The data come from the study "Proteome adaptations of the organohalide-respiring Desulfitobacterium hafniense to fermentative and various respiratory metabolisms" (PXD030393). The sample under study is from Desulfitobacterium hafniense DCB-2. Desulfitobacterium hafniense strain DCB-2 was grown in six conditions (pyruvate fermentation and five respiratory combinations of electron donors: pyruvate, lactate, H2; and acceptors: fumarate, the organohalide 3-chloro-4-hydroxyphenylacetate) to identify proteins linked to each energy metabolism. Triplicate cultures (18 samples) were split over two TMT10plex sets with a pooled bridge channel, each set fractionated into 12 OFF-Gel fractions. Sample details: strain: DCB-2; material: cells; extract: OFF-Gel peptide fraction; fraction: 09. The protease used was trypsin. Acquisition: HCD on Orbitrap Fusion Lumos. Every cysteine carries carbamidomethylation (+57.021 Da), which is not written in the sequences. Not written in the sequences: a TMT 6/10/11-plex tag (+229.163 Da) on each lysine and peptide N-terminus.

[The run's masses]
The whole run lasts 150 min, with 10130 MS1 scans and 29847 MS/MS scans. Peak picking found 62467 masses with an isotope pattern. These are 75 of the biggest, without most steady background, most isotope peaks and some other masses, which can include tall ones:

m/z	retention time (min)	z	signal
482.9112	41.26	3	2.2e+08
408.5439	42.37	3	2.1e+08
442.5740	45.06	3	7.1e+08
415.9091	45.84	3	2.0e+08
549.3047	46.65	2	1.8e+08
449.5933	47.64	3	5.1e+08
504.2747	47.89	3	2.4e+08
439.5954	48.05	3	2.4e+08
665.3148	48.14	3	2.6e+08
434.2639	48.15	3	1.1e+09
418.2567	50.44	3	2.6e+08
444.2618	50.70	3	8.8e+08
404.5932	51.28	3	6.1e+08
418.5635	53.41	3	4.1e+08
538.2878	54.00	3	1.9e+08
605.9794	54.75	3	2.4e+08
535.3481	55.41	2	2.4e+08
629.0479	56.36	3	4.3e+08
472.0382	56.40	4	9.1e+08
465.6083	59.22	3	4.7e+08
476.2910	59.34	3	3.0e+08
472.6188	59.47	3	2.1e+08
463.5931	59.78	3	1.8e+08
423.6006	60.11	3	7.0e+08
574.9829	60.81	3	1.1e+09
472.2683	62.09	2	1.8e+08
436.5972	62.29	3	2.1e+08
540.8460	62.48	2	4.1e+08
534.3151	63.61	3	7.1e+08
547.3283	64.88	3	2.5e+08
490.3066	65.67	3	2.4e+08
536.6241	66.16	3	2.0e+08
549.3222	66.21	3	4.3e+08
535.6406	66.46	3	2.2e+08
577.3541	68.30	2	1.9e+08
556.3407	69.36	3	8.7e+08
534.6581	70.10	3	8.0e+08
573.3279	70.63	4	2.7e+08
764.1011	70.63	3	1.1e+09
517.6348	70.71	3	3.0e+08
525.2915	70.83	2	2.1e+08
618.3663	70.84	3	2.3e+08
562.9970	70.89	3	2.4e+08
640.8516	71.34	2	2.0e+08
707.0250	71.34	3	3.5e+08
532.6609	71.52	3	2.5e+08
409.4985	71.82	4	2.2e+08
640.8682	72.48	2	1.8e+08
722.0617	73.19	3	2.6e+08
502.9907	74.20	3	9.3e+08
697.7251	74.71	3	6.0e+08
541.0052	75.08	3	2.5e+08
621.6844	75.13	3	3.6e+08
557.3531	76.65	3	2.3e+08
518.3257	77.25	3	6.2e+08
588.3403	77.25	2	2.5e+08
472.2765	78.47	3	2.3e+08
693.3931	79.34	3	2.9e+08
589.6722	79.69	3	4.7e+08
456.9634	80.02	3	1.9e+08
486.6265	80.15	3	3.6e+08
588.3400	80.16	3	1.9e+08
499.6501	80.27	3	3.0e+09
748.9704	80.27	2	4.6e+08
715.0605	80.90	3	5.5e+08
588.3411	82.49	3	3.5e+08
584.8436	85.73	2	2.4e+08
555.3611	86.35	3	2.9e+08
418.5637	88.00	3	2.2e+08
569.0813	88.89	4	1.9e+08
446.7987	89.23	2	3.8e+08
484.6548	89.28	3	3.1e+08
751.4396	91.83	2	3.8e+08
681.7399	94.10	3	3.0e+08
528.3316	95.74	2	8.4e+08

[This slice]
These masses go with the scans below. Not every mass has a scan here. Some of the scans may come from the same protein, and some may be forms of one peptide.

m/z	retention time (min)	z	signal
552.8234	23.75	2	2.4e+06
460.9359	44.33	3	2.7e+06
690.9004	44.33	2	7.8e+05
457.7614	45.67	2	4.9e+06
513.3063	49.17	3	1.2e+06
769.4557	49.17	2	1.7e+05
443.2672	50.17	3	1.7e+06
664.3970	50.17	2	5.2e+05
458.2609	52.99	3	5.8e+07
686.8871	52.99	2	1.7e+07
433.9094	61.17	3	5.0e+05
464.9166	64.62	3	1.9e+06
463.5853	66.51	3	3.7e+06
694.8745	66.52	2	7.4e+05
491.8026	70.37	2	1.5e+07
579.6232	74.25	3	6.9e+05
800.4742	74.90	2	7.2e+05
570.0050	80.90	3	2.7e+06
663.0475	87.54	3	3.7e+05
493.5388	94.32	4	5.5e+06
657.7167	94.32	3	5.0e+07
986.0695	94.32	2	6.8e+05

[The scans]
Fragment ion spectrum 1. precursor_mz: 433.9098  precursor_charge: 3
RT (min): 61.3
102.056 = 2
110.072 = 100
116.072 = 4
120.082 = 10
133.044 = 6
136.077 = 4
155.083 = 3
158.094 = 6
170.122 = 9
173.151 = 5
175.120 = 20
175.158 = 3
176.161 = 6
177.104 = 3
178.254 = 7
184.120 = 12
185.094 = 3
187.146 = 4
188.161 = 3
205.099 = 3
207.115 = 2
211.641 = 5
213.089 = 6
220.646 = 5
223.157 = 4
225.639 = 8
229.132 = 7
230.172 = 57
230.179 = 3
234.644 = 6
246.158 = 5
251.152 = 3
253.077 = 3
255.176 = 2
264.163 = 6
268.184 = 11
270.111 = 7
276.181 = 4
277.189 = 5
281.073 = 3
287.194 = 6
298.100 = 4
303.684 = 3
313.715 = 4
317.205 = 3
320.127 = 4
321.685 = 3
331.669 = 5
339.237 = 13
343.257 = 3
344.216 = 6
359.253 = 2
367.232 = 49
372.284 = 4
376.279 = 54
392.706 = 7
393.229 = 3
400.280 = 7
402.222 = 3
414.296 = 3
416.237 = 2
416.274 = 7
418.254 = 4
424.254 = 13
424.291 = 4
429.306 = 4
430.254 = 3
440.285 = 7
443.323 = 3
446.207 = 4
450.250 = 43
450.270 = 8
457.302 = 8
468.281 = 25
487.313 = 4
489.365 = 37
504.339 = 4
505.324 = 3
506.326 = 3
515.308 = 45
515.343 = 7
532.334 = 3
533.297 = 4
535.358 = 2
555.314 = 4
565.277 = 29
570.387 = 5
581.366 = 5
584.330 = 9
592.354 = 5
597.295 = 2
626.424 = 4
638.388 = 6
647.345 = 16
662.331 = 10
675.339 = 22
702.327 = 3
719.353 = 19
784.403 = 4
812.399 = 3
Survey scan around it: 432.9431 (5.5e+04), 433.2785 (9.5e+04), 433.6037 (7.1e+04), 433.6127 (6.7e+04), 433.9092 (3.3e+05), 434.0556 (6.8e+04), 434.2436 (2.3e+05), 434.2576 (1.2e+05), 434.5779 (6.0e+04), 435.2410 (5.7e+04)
Peak assignments: y1 +R (175.120) | y2 +A (246.158) | y3 +F (393.229) | y4 +G (450.250) | y5 +D (565.277) | y6 +P (662.331) | y6++ (331.669) | y7 +G (719.353) | b1 +H (367.232) | b1++ (184.120) | b2 +T (468.281) | b2++ (234.644) | b3 +L (581.366) | b4 +G (638.388) | y1-NH3 (158.094) | y2-NH3 (229.132) | y7-NH3 (702.327) | b2-H2O (450.270) | b2-H2O++ (225.639) | a1 (339.237) | a2 (440.285) | int GP (155.083) | int GF-CO (177.104) | int PD-CO (185.094) | int GF (205.099) | int PD (213.089) | int GPD (270.111) | int DGF (320.127) | imm. H (110.072) | imm. F (120.082) | intact tag (230.172)
First choice: HTLGPDGFAR 99%
From: Uncharacterized protein (Dhaf_1151, B8G0Z5)

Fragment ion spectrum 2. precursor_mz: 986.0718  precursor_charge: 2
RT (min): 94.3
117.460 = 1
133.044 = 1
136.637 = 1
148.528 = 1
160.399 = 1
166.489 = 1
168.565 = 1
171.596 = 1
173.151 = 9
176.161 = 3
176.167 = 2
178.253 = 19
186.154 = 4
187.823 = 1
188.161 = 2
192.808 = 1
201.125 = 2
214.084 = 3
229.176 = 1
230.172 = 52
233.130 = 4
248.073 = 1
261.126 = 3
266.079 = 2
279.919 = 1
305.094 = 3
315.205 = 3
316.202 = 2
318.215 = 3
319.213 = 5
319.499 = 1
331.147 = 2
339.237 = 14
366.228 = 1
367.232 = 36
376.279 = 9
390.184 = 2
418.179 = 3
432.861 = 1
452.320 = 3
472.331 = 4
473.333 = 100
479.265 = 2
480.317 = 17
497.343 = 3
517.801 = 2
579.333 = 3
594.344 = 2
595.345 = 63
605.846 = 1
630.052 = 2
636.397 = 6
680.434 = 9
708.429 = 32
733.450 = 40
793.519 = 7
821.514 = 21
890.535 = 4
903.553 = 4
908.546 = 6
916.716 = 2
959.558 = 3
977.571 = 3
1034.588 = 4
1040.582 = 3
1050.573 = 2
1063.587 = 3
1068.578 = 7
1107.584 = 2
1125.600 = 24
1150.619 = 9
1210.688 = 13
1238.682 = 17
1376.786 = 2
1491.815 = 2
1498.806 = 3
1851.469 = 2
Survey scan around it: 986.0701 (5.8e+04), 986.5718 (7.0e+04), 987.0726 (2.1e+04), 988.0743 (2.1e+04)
Peak assignments: y1 +K (376.279) | y2 +P (473.333) | y3 +Y (636.397) | y4 +P (733.450) | y6 +GL (903.553) | y7 +C (1063.587) | y8 +S (1150.619) | y10 +LI (1376.786) | y11 +D (1491.815) | b1 +H (367.232) | b2 +I (480.317) | b3 +D (595.345) | b4 +L (708.429) | b5 +I (821.514) | b6 +S (908.546) | b7 +C (1068.578) | b8 +G (1125.600) | b9 +L (1238.682) | b11 +PY (1498.806) | b6-H2O (890.535) | b7-H2O (1050.573) | b8-H2O (1107.584) | a1 (339.237) | a2 (452.320) | a4 (680.434) | a5 (793.519) | a7 (1040.582) | a9 (1210.688) | int IS (201.125) | int PY-CO (233.130) | int SC (248.073) | int PY (261.126) | int SCG (305.094) | int CGL (331.147) | int ISCG (418.179) | imm. C(cam) (133.044) | intact tag (230.172)
First choice: HIDLISCGLPYPK 99%
From: Aldehyde oxidase and xanthine dehydrogenase molybdopterin binding (Dhaf_3146, B8G1B6)

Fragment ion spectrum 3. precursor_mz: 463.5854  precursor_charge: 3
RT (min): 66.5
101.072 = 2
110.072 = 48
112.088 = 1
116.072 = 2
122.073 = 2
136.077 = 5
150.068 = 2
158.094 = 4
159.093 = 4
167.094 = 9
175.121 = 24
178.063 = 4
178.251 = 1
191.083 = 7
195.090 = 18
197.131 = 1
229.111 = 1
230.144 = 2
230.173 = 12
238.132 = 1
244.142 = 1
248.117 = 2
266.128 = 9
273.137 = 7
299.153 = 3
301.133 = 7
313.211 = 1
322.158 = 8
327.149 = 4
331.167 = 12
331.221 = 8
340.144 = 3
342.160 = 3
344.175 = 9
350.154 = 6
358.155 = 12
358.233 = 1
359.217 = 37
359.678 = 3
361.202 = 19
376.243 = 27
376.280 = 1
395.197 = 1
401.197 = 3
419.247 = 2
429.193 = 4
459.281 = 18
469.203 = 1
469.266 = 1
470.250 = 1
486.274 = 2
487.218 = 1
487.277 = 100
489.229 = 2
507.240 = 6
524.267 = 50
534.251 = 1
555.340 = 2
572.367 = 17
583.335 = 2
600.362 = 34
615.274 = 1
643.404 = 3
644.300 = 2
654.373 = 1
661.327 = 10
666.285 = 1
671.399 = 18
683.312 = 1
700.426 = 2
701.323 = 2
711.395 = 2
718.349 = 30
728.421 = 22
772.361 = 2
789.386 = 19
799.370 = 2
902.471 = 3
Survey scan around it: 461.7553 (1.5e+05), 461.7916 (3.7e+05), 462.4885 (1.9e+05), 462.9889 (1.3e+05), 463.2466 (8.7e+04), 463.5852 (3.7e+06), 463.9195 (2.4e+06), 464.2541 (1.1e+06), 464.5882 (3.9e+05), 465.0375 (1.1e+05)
Peak assignments: y1 +R (175.121) | y2 +W (361.202) | y3 +Y (524.267) | y4 +H (661.327) | y4++ (331.167) | y5 +G (718.349) | y5++ (359.678) | y6 +A (789.386) | y6++ (395.197) | y7 +L (902.471) | b1 +E (359.217) | b2 +Q (487.277) | b3 +L (600.362) | b4 +A (671.399) | b5 +G (728.421) | y1-NH3 (158.094) | y2-NH3 (344.175) | y3-NH3 (507.240) | y4-NH3 (644.300) | y5-NH3 (701.323) | y6-NH3 (772.361) | b2-H2O (469.266) | b2-NH3 (470.250) | b3-NH3 (583.335) | b4-NH3 (654.373) | b5-NH3 (711.395) | a1 (331.221) | a2 (459.281) | a3 (572.367) | a4 (643.404) | a5 (700.426) | int GH-CO (167.094) | int GH (195.090) | int AGH (266.128) | int HY-CO (273.137) | int HY (301.133) | int YW-CO (322.158) | int YW (350.154) | int GHY (358.155) | int AGHY (429.193) | imm. Q (101.072) | imm. H (110.072) | imm. R-NH3 (112.088) | imm. Y (136.077) | imm. W (159.093) | intact tag (230.173)
First choice: EQLAGHYWR 99%
From: Uncharacterized protein (Dhaf_1151, B8G0Z5)

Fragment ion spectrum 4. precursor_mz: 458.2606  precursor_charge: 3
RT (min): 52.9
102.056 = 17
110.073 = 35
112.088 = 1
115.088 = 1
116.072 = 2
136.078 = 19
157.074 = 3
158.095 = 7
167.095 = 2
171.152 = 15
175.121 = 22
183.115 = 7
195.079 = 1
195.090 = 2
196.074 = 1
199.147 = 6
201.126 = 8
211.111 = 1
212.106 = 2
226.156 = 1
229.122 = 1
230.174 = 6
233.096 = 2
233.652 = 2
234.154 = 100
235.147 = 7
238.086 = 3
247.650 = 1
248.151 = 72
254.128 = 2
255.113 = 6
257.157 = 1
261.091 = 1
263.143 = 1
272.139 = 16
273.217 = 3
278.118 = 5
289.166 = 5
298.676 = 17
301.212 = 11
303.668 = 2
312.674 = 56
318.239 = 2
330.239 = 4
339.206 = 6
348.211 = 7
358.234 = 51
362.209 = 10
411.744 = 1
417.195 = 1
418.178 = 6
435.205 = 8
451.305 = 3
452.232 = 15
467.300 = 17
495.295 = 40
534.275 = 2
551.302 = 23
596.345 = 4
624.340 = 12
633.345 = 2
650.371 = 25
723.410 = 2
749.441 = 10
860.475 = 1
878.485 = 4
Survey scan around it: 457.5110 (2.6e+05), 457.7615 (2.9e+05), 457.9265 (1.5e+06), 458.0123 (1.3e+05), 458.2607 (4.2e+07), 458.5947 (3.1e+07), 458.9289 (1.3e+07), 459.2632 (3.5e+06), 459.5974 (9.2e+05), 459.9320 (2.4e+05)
Peak assignments: y1 +R (175.121) | y2 +N (289.166) | y3 +Y (452.232) | y4 +V (551.302) | y5 +V (650.371) | y6 +V (749.441) | y7 +E (878.485) | b1 +A (301.212) | b2 +G (358.234) | b3 +H (495.295) | b3++ (248.151) | b4 +E (624.340) | b4++ (312.674) | b5 +V (723.410) | b5++ (362.209) | b6++ +V (411.744) | y1-NH3 (158.095) | y2-NH3 (272.139) | y3-NH3 (435.205) | y4-NH3 (534.275) | y5-NH3 (633.345) | y7-H2O (860.475) | b4-H2O++ (303.668) | a1 (273.217) | a2 (330.239) | a3 (467.300) | a4 (596.345) | int GH-CO (167.095) | int VV-CO (171.152) | int GH (195.090) | int VV (199.147) | int EV-CO (201.126) | int EV-H2O (211.111) | int EV (229.122) | int VY-CO (235.147) | int VY (263.143) | int YN (278.118) | imm. E (102.056) | imm. H (110.073) | imm. R-NH3 (112.088) | imm. Y (136.078) | intact tag (230.174)
First choice: AGHEVVVYNR 99%
From: 2-hydroxy-3-oxopropionate reductase (Dhaf_1173, B8G116)

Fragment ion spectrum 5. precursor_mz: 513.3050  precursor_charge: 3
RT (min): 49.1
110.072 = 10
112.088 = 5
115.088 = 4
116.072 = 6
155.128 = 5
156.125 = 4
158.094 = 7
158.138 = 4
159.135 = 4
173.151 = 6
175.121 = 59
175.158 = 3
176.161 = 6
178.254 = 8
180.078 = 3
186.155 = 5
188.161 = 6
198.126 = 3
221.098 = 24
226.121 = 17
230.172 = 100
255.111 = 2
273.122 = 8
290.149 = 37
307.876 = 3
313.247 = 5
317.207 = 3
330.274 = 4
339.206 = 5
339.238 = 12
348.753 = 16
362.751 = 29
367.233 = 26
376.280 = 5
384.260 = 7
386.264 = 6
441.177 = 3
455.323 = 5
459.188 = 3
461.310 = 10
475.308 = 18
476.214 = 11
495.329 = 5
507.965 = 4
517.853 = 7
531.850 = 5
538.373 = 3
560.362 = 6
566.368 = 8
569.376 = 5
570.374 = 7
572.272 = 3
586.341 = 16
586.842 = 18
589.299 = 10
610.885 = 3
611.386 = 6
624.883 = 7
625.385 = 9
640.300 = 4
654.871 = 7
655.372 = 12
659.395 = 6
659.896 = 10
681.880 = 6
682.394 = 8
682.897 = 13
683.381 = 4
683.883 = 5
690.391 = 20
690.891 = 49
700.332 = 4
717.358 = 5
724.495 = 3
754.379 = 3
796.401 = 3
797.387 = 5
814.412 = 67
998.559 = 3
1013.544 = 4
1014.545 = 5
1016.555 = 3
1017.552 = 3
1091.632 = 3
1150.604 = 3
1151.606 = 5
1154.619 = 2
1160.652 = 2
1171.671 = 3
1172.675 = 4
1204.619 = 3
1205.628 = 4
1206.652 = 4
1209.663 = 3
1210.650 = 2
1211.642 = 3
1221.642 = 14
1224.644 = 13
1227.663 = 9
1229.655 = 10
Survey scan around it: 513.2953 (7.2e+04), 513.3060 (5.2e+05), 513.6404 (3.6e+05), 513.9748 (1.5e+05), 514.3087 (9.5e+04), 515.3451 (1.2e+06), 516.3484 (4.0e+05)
Peak assignments: y1 +R (175.121) | y2 +D (290.149) | y4 +GE (476.214) | y5 +I (589.299) | y6 +Q (717.358) | y7 +P (814.412) | y8 +K (1171.671) | y8++ (586.341) | b1 +H (367.233) | b2 +K (724.495) | b2++ (362.751) | b4++ +PQ (475.308) | b5++ +I (531.850) | b6++ +G (560.362) | b7++ +E (624.883) | b8++ +D (682.394) | y1-NH3 (158.094) | y2-NH3 (273.122) | y4-NH3 (459.188) | y5-NH3 (572.272) | y6-NH3 (700.332) | y7-H2O (796.401) | y7-NH3 (797.387) | a1 (339.238) | int PQI (339.206) | int PQIGED (640.300) | imm. H (110.072) | imm. R-NH3 (112.088) | intact tag (230.172) | y8++ iso1 (586.842) | b7++ iso1 (625.385) | y8 iso1 (1172.675)
First choice: HKPQIGEDR 99%
From: Nitrous oxide-stimulated promoter (Dhaf_0801, B8FWX8)

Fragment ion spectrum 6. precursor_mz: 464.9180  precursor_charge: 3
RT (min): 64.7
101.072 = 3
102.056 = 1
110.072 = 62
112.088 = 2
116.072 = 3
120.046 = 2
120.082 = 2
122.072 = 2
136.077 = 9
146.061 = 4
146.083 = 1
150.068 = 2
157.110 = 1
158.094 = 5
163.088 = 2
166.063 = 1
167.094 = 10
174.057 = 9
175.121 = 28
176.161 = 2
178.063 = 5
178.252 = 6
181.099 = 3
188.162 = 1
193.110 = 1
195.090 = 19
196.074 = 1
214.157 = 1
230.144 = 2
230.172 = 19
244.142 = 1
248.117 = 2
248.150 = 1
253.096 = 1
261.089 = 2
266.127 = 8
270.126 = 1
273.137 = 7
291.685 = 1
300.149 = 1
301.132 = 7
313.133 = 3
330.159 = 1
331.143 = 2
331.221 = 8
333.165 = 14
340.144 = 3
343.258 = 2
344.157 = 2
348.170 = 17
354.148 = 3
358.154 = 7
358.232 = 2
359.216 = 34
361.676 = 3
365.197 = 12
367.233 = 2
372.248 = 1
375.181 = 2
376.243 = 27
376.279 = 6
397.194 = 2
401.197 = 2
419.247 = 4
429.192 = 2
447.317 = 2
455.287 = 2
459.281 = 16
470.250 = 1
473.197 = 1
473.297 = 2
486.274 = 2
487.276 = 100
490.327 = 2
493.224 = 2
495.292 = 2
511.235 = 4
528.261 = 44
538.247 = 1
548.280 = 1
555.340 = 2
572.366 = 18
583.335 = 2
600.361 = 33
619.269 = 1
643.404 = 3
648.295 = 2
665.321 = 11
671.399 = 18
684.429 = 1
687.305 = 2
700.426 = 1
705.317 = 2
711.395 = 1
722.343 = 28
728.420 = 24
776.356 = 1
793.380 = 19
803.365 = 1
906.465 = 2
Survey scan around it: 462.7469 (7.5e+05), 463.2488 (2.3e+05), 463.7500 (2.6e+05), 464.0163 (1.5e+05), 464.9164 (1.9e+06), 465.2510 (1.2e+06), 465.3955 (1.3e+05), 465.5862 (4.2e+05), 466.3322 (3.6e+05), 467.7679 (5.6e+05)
Relative to scan 3, the neutral mass is about 4.00 Da heavier. Recurring here: scan 3's b1, b2, b3, b4, b5 and y1. Shifted by that mass, divided by the ion's charge: that scan's y2 to 365.197, y3 to 528.261, y4 to 665.321, y4++ to 333.165, y5 to 722.343.
Peak assignments: y1 +R (175.121) | y2 +W[+3.9949] (365.197) | y3 +Y (528.261) | y4 +H (665.321) | y4++ (333.165) | y5 +G (722.343) | y5++ (361.676) | y6 +A (793.380) | y6++ (397.194) | y7 +L (906.465) | b1 +E (359.216) | b2 +Q (487.276) | b3 +L (600.361) | b4 +A (671.399) | b5 +G (728.420) | y1-H2O (157.110) | y1-NH3 (158.094) | y2-NH3 (348.170) | y3-NH3 (511.235) | y4-NH3 (648.295) | y5-NH3 (705.317) | y6-NH3 (776.356) | b2-NH3 (470.250) | b3-NH3 (583.335) | b5-NH3 (711.395) | a1 (331.221) | a2 (459.281) | a3 (572.366) | a4 (643.404) | a5 (700.426) | int GH-CO (167.094) | int GH (195.090) | int AGH (266.127) | int HY-CO (273.137) | int HY (301.132) | int YW[+3.9949] (354.148) | int GHY (358.154) | int AGHY (429.192) | imm. Q (101.072) | imm. E (102.056) | imm. H (110.072) | imm. R-NH3 (112.088) | imm. Y (136.077) | intact tag (230.172)
First choice: EQLAGHYW[+3.9949]R 90%
From: Uncharacterized protein (Dhaf_1151, B8G0Z5)

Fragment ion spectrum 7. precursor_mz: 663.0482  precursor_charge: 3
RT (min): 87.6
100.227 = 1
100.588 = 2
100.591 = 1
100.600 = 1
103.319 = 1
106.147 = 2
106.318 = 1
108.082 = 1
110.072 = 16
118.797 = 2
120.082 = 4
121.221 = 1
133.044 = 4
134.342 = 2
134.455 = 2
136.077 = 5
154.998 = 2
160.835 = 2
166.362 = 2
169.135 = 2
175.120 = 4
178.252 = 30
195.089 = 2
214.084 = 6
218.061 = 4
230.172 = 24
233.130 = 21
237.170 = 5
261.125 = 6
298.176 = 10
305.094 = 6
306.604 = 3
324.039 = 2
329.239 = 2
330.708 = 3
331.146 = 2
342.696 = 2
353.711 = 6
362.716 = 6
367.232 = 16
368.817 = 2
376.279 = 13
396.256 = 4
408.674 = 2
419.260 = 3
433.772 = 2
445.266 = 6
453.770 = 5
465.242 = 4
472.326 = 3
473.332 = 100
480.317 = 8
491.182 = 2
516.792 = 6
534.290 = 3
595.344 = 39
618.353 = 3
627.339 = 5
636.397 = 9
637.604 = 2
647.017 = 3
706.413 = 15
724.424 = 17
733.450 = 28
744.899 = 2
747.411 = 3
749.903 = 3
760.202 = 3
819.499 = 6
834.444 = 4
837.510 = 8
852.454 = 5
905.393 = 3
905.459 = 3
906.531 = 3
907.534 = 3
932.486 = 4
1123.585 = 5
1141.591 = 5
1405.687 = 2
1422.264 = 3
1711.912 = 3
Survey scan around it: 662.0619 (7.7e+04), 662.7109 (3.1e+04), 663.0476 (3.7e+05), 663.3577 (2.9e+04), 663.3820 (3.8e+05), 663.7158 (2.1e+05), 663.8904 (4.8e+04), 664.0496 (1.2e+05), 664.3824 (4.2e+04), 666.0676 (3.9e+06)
Peak assignments: no ion series assigned
First choice: unknown

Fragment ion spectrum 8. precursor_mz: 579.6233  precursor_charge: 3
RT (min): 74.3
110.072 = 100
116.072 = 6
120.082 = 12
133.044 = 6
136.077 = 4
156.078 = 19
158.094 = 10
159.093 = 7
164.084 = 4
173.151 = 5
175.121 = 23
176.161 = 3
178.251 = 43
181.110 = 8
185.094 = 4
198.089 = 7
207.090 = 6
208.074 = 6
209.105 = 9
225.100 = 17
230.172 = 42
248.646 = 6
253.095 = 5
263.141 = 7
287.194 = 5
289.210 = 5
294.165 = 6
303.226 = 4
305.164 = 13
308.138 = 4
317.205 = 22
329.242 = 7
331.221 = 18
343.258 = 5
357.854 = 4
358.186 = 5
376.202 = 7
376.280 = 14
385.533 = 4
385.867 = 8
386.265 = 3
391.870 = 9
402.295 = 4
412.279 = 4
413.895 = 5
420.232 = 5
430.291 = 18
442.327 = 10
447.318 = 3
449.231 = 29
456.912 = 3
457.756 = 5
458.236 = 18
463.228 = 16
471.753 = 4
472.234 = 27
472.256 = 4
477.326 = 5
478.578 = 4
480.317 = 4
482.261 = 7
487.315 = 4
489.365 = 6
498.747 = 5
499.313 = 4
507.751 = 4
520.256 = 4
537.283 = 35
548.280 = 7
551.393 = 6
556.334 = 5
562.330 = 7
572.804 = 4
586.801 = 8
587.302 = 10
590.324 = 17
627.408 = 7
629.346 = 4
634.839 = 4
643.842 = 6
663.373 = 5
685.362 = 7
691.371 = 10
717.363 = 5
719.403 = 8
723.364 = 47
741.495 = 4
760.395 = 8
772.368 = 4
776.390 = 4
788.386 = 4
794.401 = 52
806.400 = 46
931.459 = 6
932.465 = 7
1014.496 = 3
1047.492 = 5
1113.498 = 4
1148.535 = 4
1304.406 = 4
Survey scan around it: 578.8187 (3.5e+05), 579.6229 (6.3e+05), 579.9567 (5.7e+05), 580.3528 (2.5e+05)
Peak assignments: y1 +R (175.121) | y5 (537.283) | y6 +W (723.364) | y7 +A (794.401) | y8 +H (931.459) | b1 +T (331.221) | b2 +V (430.291) | b3 +C (590.324) | b4 +T (691.371) | b5 +N[+0.9840] (806.400) | b6++ +H (472.234) | b7 +A (1014.496) | b7++ (507.751) | y1-NH3 (158.094) | y2-NH3 (305.164) | y3-NH3 (376.202) | y5-NH3 (520.256) | y7-H2O (776.390) | b2-H2O (412.279) | b5-H2O (788.386) | b7-H2O++ (498.747) | a1 (303.226) | a2 (402.295) | a3 (562.330) | a4 (663.373) | int HA-CO (181.110) | int HA (209.105) | int N[+0.9840]H-CO (225.100) | int N[+0.9840]H (253.095) | imm. H (110.072) | imm. F (120.082) | imm. C(cam) (133.044) | imm. W (159.093) | intact tag (230.172)
First choice: TVCTN[+0.9840]HAWGSAFR 99%
From: Aldehyde oxidase and xanthine dehydrogenase molybdopterin binding (Dhaf_3146, B8G1B6)

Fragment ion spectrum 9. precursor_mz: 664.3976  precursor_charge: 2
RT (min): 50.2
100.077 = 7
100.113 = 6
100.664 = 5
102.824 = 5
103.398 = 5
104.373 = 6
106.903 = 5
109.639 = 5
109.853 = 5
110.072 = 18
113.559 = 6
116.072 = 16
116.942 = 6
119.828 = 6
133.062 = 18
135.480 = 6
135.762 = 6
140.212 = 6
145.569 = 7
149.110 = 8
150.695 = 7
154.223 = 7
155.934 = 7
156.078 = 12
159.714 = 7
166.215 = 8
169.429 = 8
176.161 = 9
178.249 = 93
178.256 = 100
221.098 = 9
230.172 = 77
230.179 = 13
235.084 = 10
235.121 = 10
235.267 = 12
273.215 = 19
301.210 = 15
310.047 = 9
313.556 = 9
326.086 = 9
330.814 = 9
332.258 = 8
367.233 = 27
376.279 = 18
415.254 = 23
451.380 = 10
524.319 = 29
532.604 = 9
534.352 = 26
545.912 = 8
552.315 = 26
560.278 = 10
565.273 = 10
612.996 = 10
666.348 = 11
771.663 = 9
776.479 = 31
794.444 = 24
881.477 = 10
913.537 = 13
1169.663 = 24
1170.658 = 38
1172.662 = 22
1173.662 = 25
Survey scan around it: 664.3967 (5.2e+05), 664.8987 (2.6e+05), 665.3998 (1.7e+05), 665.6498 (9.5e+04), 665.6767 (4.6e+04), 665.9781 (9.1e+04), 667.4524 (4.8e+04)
Peak assignments: y1 +K (376.279) | y3 +SA (534.352) | y5 +LE (776.479) | y6 +H (913.537) | b1 +A (301.210) | b2 +N (415.254) | b3 +H (552.315) | b5 +LE (794.444) | b6 +S (881.477) | a1 (273.215) | a3 (524.319) | imm. H (110.072) | intact tag (230.172)
First choice: ANHLESAK 99%
From: Transcriptional regulator, ArsR family (Dhaf_3114, B8G076)

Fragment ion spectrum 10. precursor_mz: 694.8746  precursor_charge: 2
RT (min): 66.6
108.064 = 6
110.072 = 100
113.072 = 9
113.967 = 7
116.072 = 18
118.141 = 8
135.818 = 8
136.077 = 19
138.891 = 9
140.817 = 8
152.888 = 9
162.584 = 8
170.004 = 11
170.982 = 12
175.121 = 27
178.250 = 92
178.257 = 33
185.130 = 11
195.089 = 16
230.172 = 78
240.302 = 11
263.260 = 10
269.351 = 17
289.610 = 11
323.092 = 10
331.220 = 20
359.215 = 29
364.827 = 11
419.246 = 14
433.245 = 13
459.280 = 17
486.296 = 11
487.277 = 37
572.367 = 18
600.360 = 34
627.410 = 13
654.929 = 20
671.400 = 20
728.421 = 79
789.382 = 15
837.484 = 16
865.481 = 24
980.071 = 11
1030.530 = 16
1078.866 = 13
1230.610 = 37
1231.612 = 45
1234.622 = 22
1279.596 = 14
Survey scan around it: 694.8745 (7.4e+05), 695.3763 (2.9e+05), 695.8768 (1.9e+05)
The same neutral mass as scan 3, at another charge and at about the same time. The peaks in common include that scan's b1, b2, b3, b4, b5, y1 and y6.
Peak assignments: y1 +R (175.121) | y6 (789.382) | y8 +QL (1030.530) | b1 +E (359.215) | b2 +Q (487.277) | b3 +L (600.360) | b4 +A (671.400) | b5 +G (728.421) | b6 +H (865.481) | b6++ (433.245) | a1 (331.220) | a2 (459.280) | a3 (572.367) | a6 (837.484) | int LA (185.130) | int GH (195.089) | imm. H (110.072) | imm. Y (136.077) | intact tag (230.172)
First choice: EQLAGHYWR 99%
From: Uncharacterized protein (Dhaf_1151, B8G0Z5)

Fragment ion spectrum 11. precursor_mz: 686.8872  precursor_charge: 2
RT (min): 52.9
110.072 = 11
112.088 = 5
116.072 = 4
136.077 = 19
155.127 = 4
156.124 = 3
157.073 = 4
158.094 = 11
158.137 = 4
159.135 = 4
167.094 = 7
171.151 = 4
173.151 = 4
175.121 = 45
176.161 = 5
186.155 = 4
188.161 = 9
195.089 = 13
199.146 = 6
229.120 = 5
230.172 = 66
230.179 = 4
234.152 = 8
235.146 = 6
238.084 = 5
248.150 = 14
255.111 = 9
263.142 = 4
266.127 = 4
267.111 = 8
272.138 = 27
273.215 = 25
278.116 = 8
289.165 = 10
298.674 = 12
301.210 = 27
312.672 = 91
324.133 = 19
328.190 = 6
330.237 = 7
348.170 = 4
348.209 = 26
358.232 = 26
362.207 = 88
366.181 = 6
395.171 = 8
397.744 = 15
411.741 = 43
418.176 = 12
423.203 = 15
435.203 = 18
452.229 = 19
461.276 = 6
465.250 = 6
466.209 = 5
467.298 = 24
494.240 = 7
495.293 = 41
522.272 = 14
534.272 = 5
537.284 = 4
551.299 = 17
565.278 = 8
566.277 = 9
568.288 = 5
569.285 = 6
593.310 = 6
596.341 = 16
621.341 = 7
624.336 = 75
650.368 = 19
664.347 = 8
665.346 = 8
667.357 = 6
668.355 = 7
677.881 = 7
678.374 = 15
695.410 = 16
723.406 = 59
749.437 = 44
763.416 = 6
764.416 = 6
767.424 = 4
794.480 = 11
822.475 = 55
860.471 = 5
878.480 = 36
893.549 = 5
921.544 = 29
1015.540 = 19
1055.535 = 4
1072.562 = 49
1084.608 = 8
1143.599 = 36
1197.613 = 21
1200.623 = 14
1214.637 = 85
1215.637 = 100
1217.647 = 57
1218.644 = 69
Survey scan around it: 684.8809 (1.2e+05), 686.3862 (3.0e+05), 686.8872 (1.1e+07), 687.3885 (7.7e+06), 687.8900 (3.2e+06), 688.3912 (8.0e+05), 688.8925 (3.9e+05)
The same neutral mass as scan 4, at another charge and at about the same time. Recurring here: that scan's b6++, y1, y2, y3, y4, y5, y6 and y7.
Peak assignments: y1 +R (175.121) | y2 +N (289.165) | y3 +Y (452.229) | y4 +V (551.299) | y5 +V (650.368) | y6 +V (749.437) | y7 +E (878.480) | y8 +H (1015.540) | y9 +G (1072.562) | b1 +A (301.210) | b2 +G (358.232) | b3 +H (495.293) | b4 +E (624.336) | b5 +V (723.406) | b5++ (362.207) | b6 +V (822.475) | b6++ (411.741) | b7 +V (921.544) | b7++ (461.276) | b8 +Y (1084.608) | y1-NH3 (158.094) | y2-NH3 (272.138) | y3-NH3 (435.203) | y4-NH3 (534.272) | y7-H2O (860.471) | y9-NH3 (1055.535) | a1 (273.215) | a2 (330.237) | a3 (467.298) | a4 (596.341) | a5 (695.410) | a6 (794.480) | a7 (893.549) | p-H2O++ (677.881) | p-NH3++ (678.374) | int GH-CO (167.094) | int VV-CO (171.151) | int GH (195.089) | int VV (199.146) | int EV (229.120) | int VY-CO (235.146) | int VY (263.142) | int HE (267.111) | int YN (278.116) | int GHE (324.133) | int EVV (328.190) | int HEV-H2O (348.170) | int HEV (366.181) | int GHEV (423.203) | int HEVV (465.250) | imm. H (110.072) | imm. R-NH3 (112.088) | imm. Y (136.077) | intact tag (230.172)
First choice: AGHEVVVYNR 99%
From: 2-hydroxy-3-oxopropionate reductase (Dhaf_1173, B8G116)

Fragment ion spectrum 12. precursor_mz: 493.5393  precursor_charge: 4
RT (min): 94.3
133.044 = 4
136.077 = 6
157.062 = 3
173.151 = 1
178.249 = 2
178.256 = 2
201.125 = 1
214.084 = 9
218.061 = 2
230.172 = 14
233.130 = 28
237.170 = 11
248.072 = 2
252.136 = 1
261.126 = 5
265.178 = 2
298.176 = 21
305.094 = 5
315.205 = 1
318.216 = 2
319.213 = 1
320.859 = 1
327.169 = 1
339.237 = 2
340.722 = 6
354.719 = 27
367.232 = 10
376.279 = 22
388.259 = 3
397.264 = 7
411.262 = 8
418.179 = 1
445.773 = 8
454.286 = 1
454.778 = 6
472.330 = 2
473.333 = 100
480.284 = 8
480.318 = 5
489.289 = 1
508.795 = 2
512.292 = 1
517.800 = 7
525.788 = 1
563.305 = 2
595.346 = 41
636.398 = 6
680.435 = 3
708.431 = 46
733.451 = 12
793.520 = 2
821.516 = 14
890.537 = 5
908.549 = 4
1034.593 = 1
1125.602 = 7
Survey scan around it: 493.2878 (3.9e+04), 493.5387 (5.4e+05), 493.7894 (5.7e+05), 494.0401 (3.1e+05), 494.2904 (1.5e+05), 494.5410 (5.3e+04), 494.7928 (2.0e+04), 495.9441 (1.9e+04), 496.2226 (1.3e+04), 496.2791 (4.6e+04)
The same neutral mass as scan 2, in a different charge state and at about the same time. The peaks in common include that scan's b4, b5, b6, b8, y1, y2, y3 and y4.
Peak assignments: y1 +K (376.279) | y2 +P (473.333) | y2++ (237.170) | y3 +Y (636.398) | y4 +P (733.451) | b1 +H (367.232) | b2 +I (480.318) | b3 +D (595.346) | b3++ (298.176) | b4 +L (708.431) | b4++ (354.719) | b5 +I (821.516) | b5++ (411.262) | b6 +S (908.549) | b6++ (454.778) | b8 +CG (1125.602) | b8++ (563.305) | b6-H2O (890.537) | b6-H2O++ (445.773) | b7-H2O++ (525.788) | a1 (339.237) | a4 (680.435) | a5 (793.520) | int IS (201.125) | int CG (218.061) | int PY-CO (233.130) | int SC (248.072) | int PY (261.126) | int SCG (305.094) | int ISCG (418.179) | imm. C(cam) (133.044) | imm. Y (136.077) | intact tag (230.172)
First choice: HIDLISCGLPYPK 99%
From: Aldehyde oxidase and xanthine dehydrogenase molybdopterin binding (Dhaf_3146, B8G1B6)

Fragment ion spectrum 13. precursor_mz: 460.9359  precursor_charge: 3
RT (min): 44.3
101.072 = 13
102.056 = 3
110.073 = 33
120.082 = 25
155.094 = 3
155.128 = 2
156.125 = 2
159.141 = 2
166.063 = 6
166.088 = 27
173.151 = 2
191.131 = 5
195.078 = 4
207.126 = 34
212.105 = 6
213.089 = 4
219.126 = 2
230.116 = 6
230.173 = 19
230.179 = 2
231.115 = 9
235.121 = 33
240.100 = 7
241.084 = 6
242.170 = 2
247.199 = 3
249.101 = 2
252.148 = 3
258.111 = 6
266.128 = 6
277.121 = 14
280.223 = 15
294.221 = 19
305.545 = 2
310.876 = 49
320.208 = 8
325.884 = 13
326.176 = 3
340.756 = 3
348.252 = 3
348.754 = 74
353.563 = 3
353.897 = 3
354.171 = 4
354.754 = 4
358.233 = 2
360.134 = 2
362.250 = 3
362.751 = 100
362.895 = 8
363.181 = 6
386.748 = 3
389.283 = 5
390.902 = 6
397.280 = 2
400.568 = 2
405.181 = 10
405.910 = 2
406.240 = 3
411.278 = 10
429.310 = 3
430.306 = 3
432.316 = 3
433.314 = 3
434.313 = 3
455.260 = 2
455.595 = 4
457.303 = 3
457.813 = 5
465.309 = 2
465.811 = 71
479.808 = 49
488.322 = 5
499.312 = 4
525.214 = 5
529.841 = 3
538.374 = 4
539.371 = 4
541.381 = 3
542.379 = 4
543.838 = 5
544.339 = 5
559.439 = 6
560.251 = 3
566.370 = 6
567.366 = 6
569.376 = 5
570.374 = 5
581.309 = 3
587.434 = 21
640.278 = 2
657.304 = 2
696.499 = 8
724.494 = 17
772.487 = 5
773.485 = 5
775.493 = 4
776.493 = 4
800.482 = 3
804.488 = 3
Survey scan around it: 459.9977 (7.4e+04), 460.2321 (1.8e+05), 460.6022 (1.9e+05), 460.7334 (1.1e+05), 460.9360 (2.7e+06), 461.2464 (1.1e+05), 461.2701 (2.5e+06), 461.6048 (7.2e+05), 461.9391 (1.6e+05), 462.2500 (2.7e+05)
Peak assignments: y1 +F (166.088) | y4 +HQE (560.251) | y5 +P (657.304) | b1 +K (587.434) | b1++ (294.221) | b2 +H (724.494) | b2++ (362.751) | b3++ +P (411.278) | b4++ +H (479.808) | b5++ +Q (543.838) | y2-H2O (277.121) | y3-H2O (405.181) | y5-NH3 (640.278) | a1 (559.439) | a2 (696.499) | p-NH3+++ (455.260) | int PHQ (363.181) | imm. Q (101.072) | imm. E (102.056) | imm. H (110.073) | imm. F (120.082) | intact tag (230.173) | b5++ iso1 (544.339)
First choice: KHPHQEF 95%
From: ATP-dependent Clp protease ATP-binding subunit ClpX (clpX, B8FVI0)

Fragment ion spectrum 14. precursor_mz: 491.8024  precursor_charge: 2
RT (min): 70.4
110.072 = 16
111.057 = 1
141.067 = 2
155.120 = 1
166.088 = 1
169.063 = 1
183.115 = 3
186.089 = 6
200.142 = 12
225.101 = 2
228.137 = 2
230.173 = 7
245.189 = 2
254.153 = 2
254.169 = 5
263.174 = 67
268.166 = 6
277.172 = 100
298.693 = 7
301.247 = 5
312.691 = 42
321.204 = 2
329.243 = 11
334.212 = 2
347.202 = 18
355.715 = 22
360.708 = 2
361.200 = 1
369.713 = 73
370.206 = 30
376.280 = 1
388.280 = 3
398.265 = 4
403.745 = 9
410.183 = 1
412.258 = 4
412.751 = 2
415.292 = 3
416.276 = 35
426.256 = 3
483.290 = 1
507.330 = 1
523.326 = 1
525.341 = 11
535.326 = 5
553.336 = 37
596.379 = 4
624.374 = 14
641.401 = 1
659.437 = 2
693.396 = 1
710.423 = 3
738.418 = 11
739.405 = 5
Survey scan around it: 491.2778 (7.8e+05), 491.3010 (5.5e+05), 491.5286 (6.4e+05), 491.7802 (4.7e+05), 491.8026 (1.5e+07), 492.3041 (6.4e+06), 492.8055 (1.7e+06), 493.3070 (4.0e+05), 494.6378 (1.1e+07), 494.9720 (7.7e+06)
Peak assignments: y2 +IL (245.189) | b1 +V (329.243) | b2 +S (416.276) | b3 +H (553.336) | b4 +A (624.374) | b4++ (312.691) | b5 +N (738.418) | b5++ (369.713) | b6++ +I (426.256) | y4-H2O (412.258) | b2-H2O (398.265) | b3-H2O (535.326) | b5-H2O++ (360.708) | b5-NH3++ (361.200) | a1 (301.247) | a2 (388.280) | a3 (525.341) | a4 (596.379) | a5 (710.423) | p-NH3++ (483.290) | int AN (186.089) | int NI-CO (200.142) | int SH (225.101) | int NI (228.137) | int SHAN (410.183) | imm. H (110.072) | intact tag (230.173)
First choice: VSHANIL 98%
From: Aldehyde oxidase and xanthine dehydrogenase molybdopterin binding (Dhaf_3146, B8G1B6)

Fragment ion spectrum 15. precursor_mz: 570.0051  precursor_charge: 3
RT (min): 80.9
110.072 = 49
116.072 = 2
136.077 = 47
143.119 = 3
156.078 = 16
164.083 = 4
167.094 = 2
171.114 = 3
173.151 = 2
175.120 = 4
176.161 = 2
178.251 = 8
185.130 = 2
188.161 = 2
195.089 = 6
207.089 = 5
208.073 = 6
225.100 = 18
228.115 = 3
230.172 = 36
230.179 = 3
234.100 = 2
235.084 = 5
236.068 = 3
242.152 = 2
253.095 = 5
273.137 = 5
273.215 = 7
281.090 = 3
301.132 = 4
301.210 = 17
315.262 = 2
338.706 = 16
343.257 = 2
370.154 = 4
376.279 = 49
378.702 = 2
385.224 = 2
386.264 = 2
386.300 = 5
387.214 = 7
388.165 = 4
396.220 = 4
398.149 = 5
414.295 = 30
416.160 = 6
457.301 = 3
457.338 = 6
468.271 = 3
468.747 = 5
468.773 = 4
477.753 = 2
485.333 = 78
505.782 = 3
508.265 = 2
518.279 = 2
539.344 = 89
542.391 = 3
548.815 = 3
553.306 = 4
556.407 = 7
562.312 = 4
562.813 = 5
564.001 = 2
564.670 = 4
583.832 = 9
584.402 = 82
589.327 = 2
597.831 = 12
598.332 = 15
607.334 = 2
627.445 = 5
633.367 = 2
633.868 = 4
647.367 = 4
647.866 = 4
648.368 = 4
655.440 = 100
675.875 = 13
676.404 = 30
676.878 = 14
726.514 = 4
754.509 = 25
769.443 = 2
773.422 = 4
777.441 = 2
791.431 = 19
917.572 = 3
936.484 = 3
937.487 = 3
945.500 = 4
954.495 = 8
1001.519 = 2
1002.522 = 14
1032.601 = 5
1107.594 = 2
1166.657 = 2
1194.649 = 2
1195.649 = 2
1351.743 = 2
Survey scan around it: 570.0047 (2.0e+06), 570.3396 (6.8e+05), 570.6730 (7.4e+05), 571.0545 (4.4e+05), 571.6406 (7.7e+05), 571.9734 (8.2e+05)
Peak assignments: y1 +K (376.279) | y2 +Y (539.344) | y3 +H (676.404) | y3++ (338.706) | y4 +N[+0.9840] (791.431) | y4++ (396.220) | y5 +Y (954.495) | y5++ (477.753) | y9++ (647.866) | b1 +A (301.210) | b2 +L (414.295) | b3 +A (485.333) | b4 +V (584.402) | b5 +A (655.440) | b6 +V (754.509) | b7 +Y (917.572) | b8 +N[+0.9840] (1032.601) | y4-H2O (773.422) | a1 (273.215) | a2 (386.300) | a3 (457.338) | a4 (556.407) | a5 (627.445) | a6 (726.514) | p-H2O+++ (564.001) | int AV-CO (143.119) | int AV (171.114) | int LA (185.130) | int N[+0.9840]H-CO (225.100) | int AVA (242.152) | int N[+0.9840]H (253.095) | int HY-CO (273.137) | int HY (301.132) | int YN[+0.9840]H (416.160) | imm. H (110.072) | imm. Y (136.077) | intact tag (230.172) | y9++ iso1 (648.368)
First choice: ALAVAVYN[+0.9840]HYK 99%
From: ATP-dependent Clp protease ATP-binding subunit ClpX (clpX, B8FVI0)

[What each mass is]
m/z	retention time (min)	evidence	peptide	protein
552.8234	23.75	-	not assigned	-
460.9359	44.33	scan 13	KHPHQEF	clpX
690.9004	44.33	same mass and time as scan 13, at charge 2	KHPHQEF	clpX
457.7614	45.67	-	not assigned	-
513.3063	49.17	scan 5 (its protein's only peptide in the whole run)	HKPQIGEDR	Nitrous oxide-stimulated promoter (B8FWX8) (rests on one peptide)
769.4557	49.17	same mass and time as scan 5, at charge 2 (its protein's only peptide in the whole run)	HKPQIGEDR	Nitrous oxide-stimulated promoter (B8FWX8) (rests on one peptide)
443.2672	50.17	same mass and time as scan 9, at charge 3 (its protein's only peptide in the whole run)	ANHLESAK	Transcriptional regulator, ArsR family (B8G076) (rests on one peptide)
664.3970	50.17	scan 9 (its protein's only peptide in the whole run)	ANHLESAK	Transcriptional regulator, ArsR family (B8G076) (rests on one peptide)
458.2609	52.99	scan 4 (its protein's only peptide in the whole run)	AGHEVVVYNR	2-hydroxy-3-oxopropionate reductase (B8G116) (rests on one peptide)
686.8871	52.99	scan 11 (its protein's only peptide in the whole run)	AGHEVVVYNR	2-hydroxy-3-oxopropionate reductase (B8G116) (rests on one peptide)
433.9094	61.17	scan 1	HTLGPDGFAR	Uncharacterized protein (B8G0Z5)
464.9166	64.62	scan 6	EQLAGHYW[+3.9949]R	Uncharacterized protein (B8G0Z5)
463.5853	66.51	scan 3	EQLAGHYWR	Uncharacterized protein (B8G0Z5)
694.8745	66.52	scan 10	EQLAGHYWR	Uncharacterized protein (B8G0Z5)
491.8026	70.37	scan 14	VSHANIL	Aldehyde oxidase and xanthine dehydrogenase molybdopterin binding (B8G1B6)
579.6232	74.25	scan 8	TVCTN[+0.9840]HAWGSAFR	Aldehyde oxidase and xanthine dehydrogenase molybdopterin binding (B8G1B6)
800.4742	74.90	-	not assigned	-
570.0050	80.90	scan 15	ALAVAVYN[+0.9840]HYK	clpX
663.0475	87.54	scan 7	not assigned	-
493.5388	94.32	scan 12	HIDLISCGLPYPK	Aldehyde oxidase and xanthine dehydrogenase molybdopterin binding (B8G1B6)
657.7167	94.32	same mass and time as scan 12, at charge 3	HIDLISCGLPYPK	Aldehyde oxidase and xanthine dehydrogenase molybdopterin binding (B8G1B6)
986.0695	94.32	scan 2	HIDLISCGLPYPK	Aldehyde oxidase and xanthine dehydrogenase molybdopterin binding (B8G1B6)

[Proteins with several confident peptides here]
- Scans 1, 3, 6 and 10: 2 peptides of Uncharacterized protein (Dhaf_1151, B8G0Z5). These scans cover residues 99-107 and 244-253 of its 295 residues.
- Scans 2, 8, 12 and 14: 3 peptides of Aldehyde oxidase and xanthine dehydrogenase molybdopterin binding (Dhaf_3146, B8G1B6). These scans cover residues 217-223, 522-534 and 831-843 of its 910 residues.
- Scans 13 and 15: 2 peptides of ATP-dependent Clp protease ATP-binding subunit ClpX (clpX, B8FVI0). These scans cover residues 84-94 and 226-232 of its 421 residues.